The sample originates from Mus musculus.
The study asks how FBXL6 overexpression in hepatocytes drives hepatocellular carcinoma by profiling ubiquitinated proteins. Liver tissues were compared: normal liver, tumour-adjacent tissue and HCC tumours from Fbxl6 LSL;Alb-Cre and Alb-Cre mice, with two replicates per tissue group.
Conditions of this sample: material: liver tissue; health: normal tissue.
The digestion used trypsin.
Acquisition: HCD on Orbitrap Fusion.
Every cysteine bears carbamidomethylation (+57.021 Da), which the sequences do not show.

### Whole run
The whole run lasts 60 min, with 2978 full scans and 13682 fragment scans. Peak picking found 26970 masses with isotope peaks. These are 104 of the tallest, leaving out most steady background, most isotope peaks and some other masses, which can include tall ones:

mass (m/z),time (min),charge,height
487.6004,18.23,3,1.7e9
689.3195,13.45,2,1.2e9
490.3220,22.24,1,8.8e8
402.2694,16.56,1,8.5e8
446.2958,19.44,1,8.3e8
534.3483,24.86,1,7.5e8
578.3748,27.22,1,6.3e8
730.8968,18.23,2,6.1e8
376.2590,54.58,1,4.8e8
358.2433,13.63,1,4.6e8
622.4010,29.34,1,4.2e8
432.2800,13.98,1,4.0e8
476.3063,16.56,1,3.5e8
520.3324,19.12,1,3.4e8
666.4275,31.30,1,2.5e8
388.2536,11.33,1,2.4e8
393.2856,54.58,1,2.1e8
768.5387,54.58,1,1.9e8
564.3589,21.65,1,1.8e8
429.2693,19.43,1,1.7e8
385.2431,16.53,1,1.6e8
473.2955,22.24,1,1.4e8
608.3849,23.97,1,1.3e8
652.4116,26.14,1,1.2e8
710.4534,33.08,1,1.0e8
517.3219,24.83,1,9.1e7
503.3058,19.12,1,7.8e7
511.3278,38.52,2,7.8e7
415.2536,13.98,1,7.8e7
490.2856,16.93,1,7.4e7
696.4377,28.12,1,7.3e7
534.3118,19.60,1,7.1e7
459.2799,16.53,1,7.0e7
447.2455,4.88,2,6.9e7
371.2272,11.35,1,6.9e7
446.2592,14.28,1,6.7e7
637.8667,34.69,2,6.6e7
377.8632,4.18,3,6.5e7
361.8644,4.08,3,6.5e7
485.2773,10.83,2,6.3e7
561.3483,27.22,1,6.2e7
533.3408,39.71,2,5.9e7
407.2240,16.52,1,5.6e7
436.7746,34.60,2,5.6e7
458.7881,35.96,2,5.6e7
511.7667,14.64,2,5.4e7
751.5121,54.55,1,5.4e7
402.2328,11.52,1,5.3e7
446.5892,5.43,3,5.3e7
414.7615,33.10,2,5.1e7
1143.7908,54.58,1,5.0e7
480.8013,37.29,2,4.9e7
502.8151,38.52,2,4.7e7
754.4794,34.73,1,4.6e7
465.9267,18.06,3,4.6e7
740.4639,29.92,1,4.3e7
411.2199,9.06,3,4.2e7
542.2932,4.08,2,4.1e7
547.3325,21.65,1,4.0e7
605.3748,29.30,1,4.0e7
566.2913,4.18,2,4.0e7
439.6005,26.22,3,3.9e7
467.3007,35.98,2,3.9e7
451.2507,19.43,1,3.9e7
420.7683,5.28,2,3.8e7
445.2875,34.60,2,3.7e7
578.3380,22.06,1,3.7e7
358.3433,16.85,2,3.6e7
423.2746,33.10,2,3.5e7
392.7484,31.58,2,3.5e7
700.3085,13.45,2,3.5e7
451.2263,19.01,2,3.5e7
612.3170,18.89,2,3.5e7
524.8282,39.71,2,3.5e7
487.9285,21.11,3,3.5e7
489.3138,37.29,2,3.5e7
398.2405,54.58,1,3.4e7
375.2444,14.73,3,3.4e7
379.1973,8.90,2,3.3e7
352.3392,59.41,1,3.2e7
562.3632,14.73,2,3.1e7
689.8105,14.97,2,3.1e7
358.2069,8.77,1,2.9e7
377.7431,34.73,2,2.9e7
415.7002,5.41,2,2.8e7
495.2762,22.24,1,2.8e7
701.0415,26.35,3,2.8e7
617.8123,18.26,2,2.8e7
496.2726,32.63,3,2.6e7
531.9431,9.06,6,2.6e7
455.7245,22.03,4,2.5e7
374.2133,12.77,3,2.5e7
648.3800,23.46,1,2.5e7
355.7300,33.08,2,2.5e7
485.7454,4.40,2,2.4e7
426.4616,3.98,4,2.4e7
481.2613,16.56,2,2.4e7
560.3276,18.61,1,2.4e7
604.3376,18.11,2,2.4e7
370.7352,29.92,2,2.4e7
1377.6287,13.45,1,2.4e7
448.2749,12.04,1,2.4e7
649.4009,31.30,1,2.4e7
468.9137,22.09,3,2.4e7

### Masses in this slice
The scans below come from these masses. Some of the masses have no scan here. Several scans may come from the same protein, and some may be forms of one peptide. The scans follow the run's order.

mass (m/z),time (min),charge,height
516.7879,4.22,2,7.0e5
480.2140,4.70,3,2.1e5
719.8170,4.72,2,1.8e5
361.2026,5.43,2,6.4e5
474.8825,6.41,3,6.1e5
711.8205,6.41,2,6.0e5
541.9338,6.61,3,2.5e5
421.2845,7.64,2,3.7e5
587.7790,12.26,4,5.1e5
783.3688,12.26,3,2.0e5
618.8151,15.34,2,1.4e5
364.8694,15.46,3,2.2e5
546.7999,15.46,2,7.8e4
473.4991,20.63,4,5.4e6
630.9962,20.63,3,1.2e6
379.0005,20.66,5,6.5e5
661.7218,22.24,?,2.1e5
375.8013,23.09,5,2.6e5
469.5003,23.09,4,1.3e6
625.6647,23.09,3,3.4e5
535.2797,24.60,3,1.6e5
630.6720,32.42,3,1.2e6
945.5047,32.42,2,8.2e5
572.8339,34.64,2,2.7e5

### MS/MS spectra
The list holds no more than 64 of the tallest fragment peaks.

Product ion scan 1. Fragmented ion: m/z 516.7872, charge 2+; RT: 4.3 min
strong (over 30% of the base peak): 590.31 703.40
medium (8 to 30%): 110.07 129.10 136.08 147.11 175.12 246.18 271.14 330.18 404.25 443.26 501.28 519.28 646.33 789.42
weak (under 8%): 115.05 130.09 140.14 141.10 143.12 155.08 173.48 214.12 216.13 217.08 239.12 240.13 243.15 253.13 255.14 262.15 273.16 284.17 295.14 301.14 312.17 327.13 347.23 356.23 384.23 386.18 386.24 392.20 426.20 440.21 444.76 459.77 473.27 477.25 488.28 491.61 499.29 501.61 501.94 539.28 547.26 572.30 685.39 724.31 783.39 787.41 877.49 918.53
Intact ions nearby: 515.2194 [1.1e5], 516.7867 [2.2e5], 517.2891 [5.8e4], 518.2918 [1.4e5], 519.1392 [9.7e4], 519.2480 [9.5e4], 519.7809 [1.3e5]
Potential peptides:
- SK(+114.04)IADGTVK 99%
Annotation: y1-H2O at 129.10, y1-NH3 at 130.09, y1 at 147.11, y2 at 246.18, b2-H2O at 312.17, b2 at 330.18, y3 at 347.23, int(K(+114.04)I) at 356.23, y4-H2O at 386.24, y4 at 404.25, b3 at 443.26, y8++ at 473.27, y5 at 519.28, y6-H2O at 572.30, y6 at 590.31, y7-H2O at 685.39, y7 at 703.40

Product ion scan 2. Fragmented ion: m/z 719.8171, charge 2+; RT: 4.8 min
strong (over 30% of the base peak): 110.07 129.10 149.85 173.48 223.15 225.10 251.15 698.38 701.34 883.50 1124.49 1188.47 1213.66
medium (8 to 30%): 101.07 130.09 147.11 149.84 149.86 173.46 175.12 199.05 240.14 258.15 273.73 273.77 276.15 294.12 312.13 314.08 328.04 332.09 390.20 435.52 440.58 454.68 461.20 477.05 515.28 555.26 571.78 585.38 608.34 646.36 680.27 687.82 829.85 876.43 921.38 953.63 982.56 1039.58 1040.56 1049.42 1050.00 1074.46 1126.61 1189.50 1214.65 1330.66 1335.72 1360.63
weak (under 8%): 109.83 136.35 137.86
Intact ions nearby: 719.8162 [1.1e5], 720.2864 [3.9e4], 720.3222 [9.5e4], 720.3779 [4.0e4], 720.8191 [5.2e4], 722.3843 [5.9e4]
Potential peptides:
- HIDSASM(+15.99)YQNEK 90%
Annotation: imm(Q) at 101.07, imm(H) at 110.07, y1-H2O at 129.10, y1-NH3 at 130.09, y1 at 147.11, a2 at 223.15, b2 at 251.15, y2-H2O at 258.15, y2 at 276.15, y3 at 390.20, b8 at 921.38, b9 at 1049.42, y10 at 1188.47

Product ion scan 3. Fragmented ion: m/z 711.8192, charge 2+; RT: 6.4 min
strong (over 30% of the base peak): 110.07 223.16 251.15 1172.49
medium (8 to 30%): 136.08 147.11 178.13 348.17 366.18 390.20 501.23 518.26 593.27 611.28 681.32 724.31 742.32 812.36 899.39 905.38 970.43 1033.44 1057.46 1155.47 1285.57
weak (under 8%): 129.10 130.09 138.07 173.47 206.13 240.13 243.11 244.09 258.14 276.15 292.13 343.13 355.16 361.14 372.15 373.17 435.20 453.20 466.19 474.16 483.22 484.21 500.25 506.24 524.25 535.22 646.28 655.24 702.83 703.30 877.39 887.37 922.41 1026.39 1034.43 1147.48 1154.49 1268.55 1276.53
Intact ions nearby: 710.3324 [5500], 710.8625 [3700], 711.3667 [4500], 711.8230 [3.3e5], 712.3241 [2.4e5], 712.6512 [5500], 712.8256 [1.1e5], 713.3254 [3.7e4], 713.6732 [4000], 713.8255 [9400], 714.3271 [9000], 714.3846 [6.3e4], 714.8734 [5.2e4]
Compared with scan 2, this peptide measures about 16.00 Da lighter. The peaks in common include scan 2's b2, y1, y2 and y3. Moved by the same mass: that scan's b8 to 905.38, b9 to 1033.44, y10 to 1172.49.
Potential peptides:
- HIDSASMYQNEK 99%
Annotation: imm(H) at 110.07, y1-H2O at 129.10, y1-NH3 at 130.09, imm(Y) at 136.08, y1 at 147.11, a2 at 223.16, int(QN) at 243.11, int(NE) at 244.09, b2 at 251.15, y2-H2O at 258.14, y2 at 276.15, int(YQ) at 292.13, b3-H2O at 348.17, int(DSAS) at 361.14, b3 at 366.18, int(QNE) at 372.15, y3-NH3 at 373.17, y3 at 390.20, b4-H2O at 435.20, b4 at 453.20, y4-H2O at 500.25, y4-NH3 at 501.23, b5-H2O at 506.24, y4 at 518.26, b5 at 524.25, b6-H2O at 593.27, b6 at 611.28, y5 at 681.32, prec-NH3++ at 703.30, b7-H2O at 724.31, b7 at 742.32, y6 at 812.36, a8 at 877.39, b8-H2O at 887.37, y7 at 899.39, b8 at 905.38, y8 at 970.43, b9 at 1033.44, y9 at 1057.46, b10 at 1147.48, y10-H2O at 1154.49, y10-NH3 at 1155.47, y10 at 1172.49, y11-NH3 at 1268.55, b11 at 1276.53, y11 at 1285.57

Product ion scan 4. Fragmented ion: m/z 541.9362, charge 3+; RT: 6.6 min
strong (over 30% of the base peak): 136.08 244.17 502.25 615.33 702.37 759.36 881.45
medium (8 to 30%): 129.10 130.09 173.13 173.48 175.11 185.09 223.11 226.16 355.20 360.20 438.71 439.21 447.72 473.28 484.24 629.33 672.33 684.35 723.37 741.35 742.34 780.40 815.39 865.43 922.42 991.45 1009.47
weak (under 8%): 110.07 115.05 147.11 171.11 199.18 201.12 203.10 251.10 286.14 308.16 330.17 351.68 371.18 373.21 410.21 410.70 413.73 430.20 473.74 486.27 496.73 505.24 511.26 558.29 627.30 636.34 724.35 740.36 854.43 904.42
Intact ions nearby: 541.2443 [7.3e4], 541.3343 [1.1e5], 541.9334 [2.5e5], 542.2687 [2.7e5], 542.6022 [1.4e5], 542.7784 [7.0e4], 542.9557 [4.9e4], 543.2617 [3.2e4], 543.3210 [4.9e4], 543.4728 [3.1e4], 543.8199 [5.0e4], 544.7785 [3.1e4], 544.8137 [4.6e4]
Potential peptides:
- K(+114.04)KDEGSYSLEEPK 55%
- KK(+114.04)DEGSYSLEEPK 45%
Localization is not certain.
Annotation for the leading candidate: y1-H2O at 129.10, y1-NH3 at 130.09, imm(Y) at 136.08, y1 at 147.11, int(SL-CO) at 173.13, int(SL) at 201.12, int(SY-CO) at 223.11, y2-H2O at 226.16, y2 at 244.17, int(SY) at 251.10, b4++ at 308.16, int(SLE) at 330.17, y6++ at 351.68, y3-H2O at 355.20, b6-H2O++ at 371.18, y3 at 373.21, y4-H2O at 484.24, b3 at 486.27, b8-NH3++ at 496.73, y4 at 502.25, b8++ at 505.24, y5 at 615.33, b5 at 672.33, y6-H2O at 684.35, y6 at 702.37, b6-H2O at 741.35, b6-NH3 at 742.34, b6 at 759.36, y7 at 865.43, b7-H2O at 904.42, b7 at 922.42, b8-H2O at 991.45, b8 at 1009.47

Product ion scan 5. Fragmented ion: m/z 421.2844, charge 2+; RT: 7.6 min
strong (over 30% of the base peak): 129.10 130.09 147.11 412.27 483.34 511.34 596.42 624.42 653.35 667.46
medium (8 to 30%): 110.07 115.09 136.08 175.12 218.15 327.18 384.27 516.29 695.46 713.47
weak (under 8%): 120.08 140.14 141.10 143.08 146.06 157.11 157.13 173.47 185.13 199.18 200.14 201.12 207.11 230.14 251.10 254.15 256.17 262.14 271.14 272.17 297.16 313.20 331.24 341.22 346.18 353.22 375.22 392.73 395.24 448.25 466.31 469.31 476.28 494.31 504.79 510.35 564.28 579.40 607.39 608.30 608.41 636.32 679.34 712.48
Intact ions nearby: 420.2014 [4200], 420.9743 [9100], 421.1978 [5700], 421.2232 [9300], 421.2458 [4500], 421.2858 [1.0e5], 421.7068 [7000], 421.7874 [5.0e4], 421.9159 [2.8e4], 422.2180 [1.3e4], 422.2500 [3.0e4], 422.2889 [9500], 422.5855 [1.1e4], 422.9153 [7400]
Potential peptides:
- RGVVVLAK 98%
Annotation: y1-H2O at 129.10, y1-NH3 at 130.09, y1 at 147.11, int(LA-CO) at 157.13, int(LA) at 185.13, y2-H2O at 200.14, y2-NH3 at 201.12, y2 at 218.15, b5++ at 256.17, b3 at 313.20, y3 at 331.24, a4 at 384.27, b4-NH3 at 395.24, b4 at 412.27, a5 at 483.34, b5-NH3 at 494.31, b5 at 511.34, a6 at 596.42, b6-NH3 at 607.39, b6 at 624.42, a7 at 667.46, b7 at 695.46

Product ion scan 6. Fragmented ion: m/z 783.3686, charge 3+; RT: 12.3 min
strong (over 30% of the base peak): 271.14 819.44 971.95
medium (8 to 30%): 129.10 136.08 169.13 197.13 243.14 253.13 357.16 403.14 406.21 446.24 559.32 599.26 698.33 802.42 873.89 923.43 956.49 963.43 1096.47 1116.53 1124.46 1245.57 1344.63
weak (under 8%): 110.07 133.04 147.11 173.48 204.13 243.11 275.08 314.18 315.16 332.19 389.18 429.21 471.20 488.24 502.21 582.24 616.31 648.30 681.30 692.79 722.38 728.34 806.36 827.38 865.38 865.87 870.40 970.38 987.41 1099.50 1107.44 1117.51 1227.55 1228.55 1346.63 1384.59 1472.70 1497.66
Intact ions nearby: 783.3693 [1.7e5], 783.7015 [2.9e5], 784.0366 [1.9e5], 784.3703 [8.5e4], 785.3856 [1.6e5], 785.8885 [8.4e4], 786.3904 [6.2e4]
Potential peptides:
- YK(+114.04)PVCNQVECHPYLNQGK 99%
Annotation: imm(H) at 110.07, y1-H2O at 129.10, imm(C(cam)) at 133.04, imm(Y) at 136.08, y1 at 147.11, int(PV-CO) at 169.13, int(PV) at 197.13, y2 at 204.13, int(NQ) at 243.11, int(CN) at 275.08, y3-H2O at 314.18, y3-NH3 at 315.16, y3 at 332.19, int(PVC) at 357.16, b2-NH3 at 389.18, int(CNQ) at 403.14, b2 at 406.21, y4-NH3 at 429.21, y4 at 446.24, int(PVCN) at 471.20, int(VCNQ) at 502.21, y5 at 559.32, int(PVCNQ) at 599.26, int(PYLNQ) at 616.31, y16+++ at 648.30, int(PVCNQV) at 698.33, y6 at 722.38, y12-NH3++ at 728.34, y7-NH3 at 802.42, y7 at 819.44, y14-NH3++ at 865.38, y14++ at 873.89, y15++ at 923.43, y8 at 956.49, y16-NH3++ at 963.43, y16++ at 971.95, y9-NH3 at 1099.50, y9 at 1116.53, y10-H2O at 1227.55, y10-NH3 at 1228.55, y10 at 1245.57, y11 at 1344.63, y12 at 1472.70

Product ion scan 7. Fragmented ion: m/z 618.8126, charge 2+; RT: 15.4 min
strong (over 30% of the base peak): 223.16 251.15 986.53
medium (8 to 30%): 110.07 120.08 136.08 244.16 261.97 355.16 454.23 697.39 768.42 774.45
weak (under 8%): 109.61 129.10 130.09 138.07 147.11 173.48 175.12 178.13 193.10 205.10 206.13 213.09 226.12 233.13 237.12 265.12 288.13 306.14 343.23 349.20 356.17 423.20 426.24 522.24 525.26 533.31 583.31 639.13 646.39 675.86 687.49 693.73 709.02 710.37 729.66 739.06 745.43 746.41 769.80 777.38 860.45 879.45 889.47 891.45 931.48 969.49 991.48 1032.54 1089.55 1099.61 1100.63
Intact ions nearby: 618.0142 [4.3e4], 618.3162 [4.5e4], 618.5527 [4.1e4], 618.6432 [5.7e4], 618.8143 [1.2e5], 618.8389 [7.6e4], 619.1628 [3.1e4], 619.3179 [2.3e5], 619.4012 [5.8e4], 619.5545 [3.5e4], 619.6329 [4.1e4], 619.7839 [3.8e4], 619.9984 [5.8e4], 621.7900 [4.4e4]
Potential peptides:
- FGTYAPQEVPK 90%
Annotation: imm(F) at 120.08, y1-H2O at 129.10, y1-NH3 at 130.09, imm(Y) at 136.08, y1 at 147.11, b2 at 205.10, y2 at 244.16, b3-H2O at 288.13, b3 at 306.14, y3 at 343.23, y6++ at 349.20, int(PQE) at 355.16, int(PQEV) at 454.23, b5-H2O at 522.24, y5-NH3 at 583.31, y6 at 697.39, y7 at 768.42, y8 at 931.48, y9 at 1032.54, y10 at 1089.55

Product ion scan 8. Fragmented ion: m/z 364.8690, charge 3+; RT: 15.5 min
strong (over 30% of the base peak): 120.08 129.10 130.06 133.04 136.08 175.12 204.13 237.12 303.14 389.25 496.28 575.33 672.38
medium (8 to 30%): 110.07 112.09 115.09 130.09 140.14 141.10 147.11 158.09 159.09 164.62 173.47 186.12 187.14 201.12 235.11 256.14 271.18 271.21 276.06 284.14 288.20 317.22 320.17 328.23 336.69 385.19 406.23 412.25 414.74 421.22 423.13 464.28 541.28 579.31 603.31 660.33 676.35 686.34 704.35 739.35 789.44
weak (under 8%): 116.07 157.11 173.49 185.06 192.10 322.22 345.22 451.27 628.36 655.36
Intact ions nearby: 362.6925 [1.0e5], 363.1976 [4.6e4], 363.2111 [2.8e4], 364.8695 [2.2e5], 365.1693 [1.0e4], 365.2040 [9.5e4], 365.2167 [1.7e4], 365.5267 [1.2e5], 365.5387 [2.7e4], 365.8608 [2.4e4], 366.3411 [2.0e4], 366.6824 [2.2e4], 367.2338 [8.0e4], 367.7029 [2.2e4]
Potential peptides:
- TYRPWTIR 99%
Annotation: imm(R-NH3) at 112.09, imm(Y) at 136.08, y1-H2O at 157.11, y1-NH3 at 158.09, imm(W) at 159.09, y1 at 175.12, y3-H2O++ at 186.12, a2 at 237.12, int(PW-CO) at 256.14, y2-NH3 at 271.18, int(PW) at 284.14, y2 at 288.20, int(YR) at 320.17, y5++ at 336.69, int(PWT) at 385.19, y3 at 389.25, y6-NH3++ at 406.23, y6++ at 414.74, b3 at 421.22, y7++ at 496.28, y4 at 575.33, int(YRPW) at 603.31, y5-NH3 at 655.36, y5 at 672.38, a5 at 676.35, b5-H2O at 686.34, b5 at 704.35

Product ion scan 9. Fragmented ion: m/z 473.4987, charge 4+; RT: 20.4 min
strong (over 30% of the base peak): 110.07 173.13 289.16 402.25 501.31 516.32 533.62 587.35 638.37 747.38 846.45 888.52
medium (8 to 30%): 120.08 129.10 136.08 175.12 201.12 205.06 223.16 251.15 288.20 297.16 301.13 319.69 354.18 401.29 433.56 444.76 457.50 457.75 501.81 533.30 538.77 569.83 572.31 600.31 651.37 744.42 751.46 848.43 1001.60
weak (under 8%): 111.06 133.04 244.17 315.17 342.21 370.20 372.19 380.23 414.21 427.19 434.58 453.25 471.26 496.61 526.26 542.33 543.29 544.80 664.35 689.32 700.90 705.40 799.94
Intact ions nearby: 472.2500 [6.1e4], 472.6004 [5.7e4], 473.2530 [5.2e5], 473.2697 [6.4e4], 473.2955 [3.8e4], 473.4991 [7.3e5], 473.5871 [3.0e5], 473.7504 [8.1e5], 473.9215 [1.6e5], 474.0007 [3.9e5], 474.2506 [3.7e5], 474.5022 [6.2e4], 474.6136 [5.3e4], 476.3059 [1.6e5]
Potential peptides:
- M(+15.99)GAQSVYHLHIHVLGGR 99%
Annotation: imm(H) at 110.07, imm(Y) at 136.08, y1 at 175.12, b2 at 205.06, int(HL-CO) at 223.16, int(HL) at 251.15, y3 at 289.16, int(QSV-H2O) at 297.16, int(YH) at 301.13, int(QSV) at 315.17, y6++ at 319.69, y10+++ at 380.23, y4 at 402.25, b5-CH4SO at 427.19, y11+++ at 434.58, y8++ at 444.76, prec-CH4SO++++ at 457.50, prec-CH4SO++++ 13C at 457.75, y13+++ at 496.61, y5 at 501.31, b6-CH4SO at 526.26, y10++ at 569.83, y6 at 638.37, y11++ at 651.37, b7-CH4SO at 689.32, y12++ at 700.90, y13++ at 744.42, y7 at 751.46, y14-NH3++ at 799.94, y8 at 888.52, y9 at 1001.60

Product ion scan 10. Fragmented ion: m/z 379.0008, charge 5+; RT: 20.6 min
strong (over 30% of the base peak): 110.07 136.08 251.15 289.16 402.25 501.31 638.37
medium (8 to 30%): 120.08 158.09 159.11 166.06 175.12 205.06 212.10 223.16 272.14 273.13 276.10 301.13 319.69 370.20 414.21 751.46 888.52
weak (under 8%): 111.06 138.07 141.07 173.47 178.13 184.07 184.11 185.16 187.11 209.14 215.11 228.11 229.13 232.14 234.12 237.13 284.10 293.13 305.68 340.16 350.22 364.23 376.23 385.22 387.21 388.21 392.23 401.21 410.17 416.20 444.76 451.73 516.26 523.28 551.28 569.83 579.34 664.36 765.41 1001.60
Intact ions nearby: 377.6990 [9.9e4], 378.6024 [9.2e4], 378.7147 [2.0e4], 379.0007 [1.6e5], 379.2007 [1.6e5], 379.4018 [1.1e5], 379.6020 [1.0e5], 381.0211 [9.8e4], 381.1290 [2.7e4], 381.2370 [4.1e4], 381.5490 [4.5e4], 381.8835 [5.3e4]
The same neutral mass as scan 9, in a different charge state and at about the same time. Recurring here: scan 9's y5, y6, y6++, y7, y8, y8++, y9 and y10++.
Potential peptides:
- M(+15.99)GAQSVYHLHIHVLGGR 99%
Annotation: imm(H) at 110.07, imm(Y) at 136.08, b2-CH4SO at 141.07, y1-NH3 at 158.09, int(SV-CO) at 159.11, y1 at 175.12, int(SV) at 187.11, b2 at 205.06, int(HV-CO) at 209.14, b3-CH4SO at 212.10, y2-NH3 at 215.11, int(HL-CO) at 223.16, y2 at 232.14, int(HV) at 237.13, int(HL) at 251.15, y3-NH3 at 272.14, int(YH-CO) at 273.13, b3 at 276.10, y3 at 289.16, int(YH) at 301.13, y6++ at 319.69, b4-CH4SO at 340.16, int(IHV) at 350.22, int(LHI) at 364.23, y7++ at 376.23, y4-NH3 at 385.22, int(HLH) at 388.21, y4 at 402.25, int(YHL) at 414.21, y8++ at 444.76, y5 at 501.31, int(YHLH) at 551.28, y10++ at 569.83, y6 at 638.37, y7 at 751.46, y8 at 888.52, y9 at 1001.60

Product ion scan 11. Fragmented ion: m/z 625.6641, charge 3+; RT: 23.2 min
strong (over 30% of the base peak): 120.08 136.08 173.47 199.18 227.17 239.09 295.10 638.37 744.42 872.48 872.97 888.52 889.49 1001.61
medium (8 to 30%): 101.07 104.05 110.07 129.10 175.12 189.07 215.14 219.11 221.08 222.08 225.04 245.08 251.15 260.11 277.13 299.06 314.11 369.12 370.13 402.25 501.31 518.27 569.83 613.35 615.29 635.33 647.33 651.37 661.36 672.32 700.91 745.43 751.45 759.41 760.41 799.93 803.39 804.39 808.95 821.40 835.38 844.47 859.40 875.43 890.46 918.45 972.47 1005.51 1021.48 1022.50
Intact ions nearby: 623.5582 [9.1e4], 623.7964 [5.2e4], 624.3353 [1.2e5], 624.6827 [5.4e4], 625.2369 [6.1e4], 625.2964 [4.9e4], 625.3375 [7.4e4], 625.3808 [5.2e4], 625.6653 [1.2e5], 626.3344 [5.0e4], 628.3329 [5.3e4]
Relative to scan 9, this peptide measures about 16.00 Da lighter. The peaks in common include scan 9's y6, y7, y8, y9, y10++, y11++, y12++ and y13++. Moved by the same mass: that scan's b2 to 189.07.
Potential peptides:
- MGAQSVYHLHIHVLGGR 99%
Annotation: imm(Q) at 101.07, imm(M) at 104.05, imm(H) at 110.07, imm(Y) at 136.08, y1 at 175.12, b2 at 189.07, b3 at 260.11, y4 at 402.25, y5 at 501.31, y10++ at 569.83, y6 at 638.37, y11++ at 651.37, y12++ at 700.91, y13++ at 744.42, y7 at 751.45, y14-NH3++ at 799.93, y16++ at 872.48, y8 at 888.52, y9 at 1001.61

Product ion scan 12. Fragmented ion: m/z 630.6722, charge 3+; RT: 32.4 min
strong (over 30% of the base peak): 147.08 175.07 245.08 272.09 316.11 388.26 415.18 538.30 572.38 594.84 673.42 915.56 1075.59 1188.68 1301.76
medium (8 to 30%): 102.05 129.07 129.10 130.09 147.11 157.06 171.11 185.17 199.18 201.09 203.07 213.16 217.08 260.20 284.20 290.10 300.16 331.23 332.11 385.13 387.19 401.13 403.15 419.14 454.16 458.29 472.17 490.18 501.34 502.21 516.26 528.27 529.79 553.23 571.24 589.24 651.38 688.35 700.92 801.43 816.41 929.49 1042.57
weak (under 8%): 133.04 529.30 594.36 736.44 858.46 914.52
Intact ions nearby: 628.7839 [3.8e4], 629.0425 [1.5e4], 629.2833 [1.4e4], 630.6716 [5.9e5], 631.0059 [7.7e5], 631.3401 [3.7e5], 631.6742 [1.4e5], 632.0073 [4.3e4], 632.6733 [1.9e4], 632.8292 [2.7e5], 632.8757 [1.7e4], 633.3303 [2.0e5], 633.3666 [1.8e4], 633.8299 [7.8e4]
Potential peptides:
- SSDEAVILCK(+114.04)TAIGALK 99%
Annotation: imm(E) at 102.05, int(GA) at 129.07, y1-H2O at 129.10, y1-NH3 at 130.09, imm(C(cam)) at 133.04, a2 at 147.08, y1 at 147.11, b2-H2O at 157.06, int(AV) at 171.11, b2 at 175.07, int(VI-CO) at 185.17, int(EA) at 201.09, int(SD) at 203.07, int(VI) at 213.16, int(DE-CO) at 217.08, int(DE) at 245.08, y2 at 260.20, b3-H2O at 272.09, int(AVI) at 284.20, b3 at 290.10, int(EAV) at 300.16, int(DEA) at 316.11, y3 at 331.23, int(SDE) at 332.11, y4 at 388.26, b4-H2O at 401.13, int(SDEA) at 403.15, int(DEAV) at 415.18, b4 at 419.14, y8++ at 458.29, b5-H2O at 472.17, b5 at 490.18, y5 at 501.34, int(LCK(+114.04)) at 516.26, y9-H2O++ at 529.30, y9-NH3++ at 529.79, y9++ at 538.30, b6-H2O at 571.24, y6 at 572.38, b6 at 589.24, y10++ at 594.84, y11++ at 651.38, y7 at 673.42, y12++ at 700.92, y13++ at 736.44, y8 at 915.56, y9 at 1075.59, y10 at 1188.68, y11 at 1301.76

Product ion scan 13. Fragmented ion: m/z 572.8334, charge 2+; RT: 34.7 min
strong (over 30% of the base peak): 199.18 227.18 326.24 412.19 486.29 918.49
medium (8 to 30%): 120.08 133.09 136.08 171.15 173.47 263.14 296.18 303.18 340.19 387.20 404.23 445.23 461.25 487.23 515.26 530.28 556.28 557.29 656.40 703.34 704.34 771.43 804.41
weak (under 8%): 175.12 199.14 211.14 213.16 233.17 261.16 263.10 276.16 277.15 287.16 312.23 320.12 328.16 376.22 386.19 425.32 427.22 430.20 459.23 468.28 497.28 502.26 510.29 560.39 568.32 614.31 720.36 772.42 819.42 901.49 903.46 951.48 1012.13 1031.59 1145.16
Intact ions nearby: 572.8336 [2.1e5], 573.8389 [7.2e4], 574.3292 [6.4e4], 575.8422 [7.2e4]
Potential peptides:
- ILFDGIPLEK 99%
Annotation: imm(F) at 120.08, a2 at 199.18, int(IP) at 211.14, b2 at 227.18, int(LF-CO) at 233.17, int(LF) at 261.16, int(FD) at 263.10, y2 at 276.16, int(FDG) at 320.12, int(PLE) at 340.19, y4-H2O at 468.28, y4 at 486.29, y6 at 656.40, y7 at 771.43, y8 at 918.49, y9 at 1031.59

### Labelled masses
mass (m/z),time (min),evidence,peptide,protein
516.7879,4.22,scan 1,SK(+114.04)IADGTVK,Akr1c6
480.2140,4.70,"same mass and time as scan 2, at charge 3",HIDSASM(+15.99)YQNEK,Akr1c6
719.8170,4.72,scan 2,HIDSASM(+15.99)YQNEK,Akr1c6
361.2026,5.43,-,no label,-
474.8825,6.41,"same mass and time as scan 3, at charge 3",HIDSASMYQNEK,Akr1c6
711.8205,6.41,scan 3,HIDSASMYQNEK,Akr1c6
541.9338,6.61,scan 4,K(+114.04)KDEGSYSLEEPK (site uncertain),Sdc1
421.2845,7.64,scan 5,RGVVVLAK,Akr1c6
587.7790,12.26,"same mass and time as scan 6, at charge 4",YK(+114.04)PVCNQVECHPYLNQGK,Akr1c6
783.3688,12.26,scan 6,YK(+114.04)PVCNQVECHPYLNQGK,Akr1c6
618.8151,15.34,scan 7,FGTYAPQEVPK,Akr1c6
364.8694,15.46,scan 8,TYRPWTIR,Mmut
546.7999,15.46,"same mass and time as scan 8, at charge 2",TYRPWTIR,Mmut
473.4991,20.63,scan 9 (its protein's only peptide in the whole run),M(+15.99)GAQSVYHLHIHVLGGR,Hint2 (rests on one peptide)
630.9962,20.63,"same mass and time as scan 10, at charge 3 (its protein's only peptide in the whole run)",M(+15.99)GAQSVYHLHIHVLGGR,Hint2 (rests on one peptide)
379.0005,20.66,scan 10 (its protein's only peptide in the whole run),M(+15.99)GAQSVYHLHIHVLGGR,Hint2 (rests on one peptide)
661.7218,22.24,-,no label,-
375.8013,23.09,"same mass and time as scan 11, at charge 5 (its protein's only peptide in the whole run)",MGAQSVYHLHIHVLGGR,Hint2 (rests on one peptide)
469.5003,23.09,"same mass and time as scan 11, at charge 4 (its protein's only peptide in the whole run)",MGAQSVYHLHIHVLGGR,Hint2 (rests on one peptide)
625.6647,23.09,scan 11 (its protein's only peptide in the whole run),MGAQSVYHLHIHVLGGR,Hint2 (rests on one peptide)
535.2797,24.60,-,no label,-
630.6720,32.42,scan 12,SSDEAVILCK(+114.04)TAIGALK,Psmd13
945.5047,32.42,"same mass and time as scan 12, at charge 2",SSDEAVILCK(+114.04)TAIGALK,Psmd13
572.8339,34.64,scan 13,ILFDGIPLEK,Mmut

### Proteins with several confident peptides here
- Scans 1, 2, 3, 5, 6 and 7: 5 peptides of Estradiol 17 beta-dehydrogenase 5 (Akr1c6, P70694). These scans cover residues 21-31, 48-59, 67-75, 184-201 and 263-270 of its 323 residues.
- Scans 8 and 13: 2 peptides of Methylmalonyl-CoA mutase, mitochondrial (Mmut, P16332). These scans cover residues 99-106 and 170-179 of its 748 residues.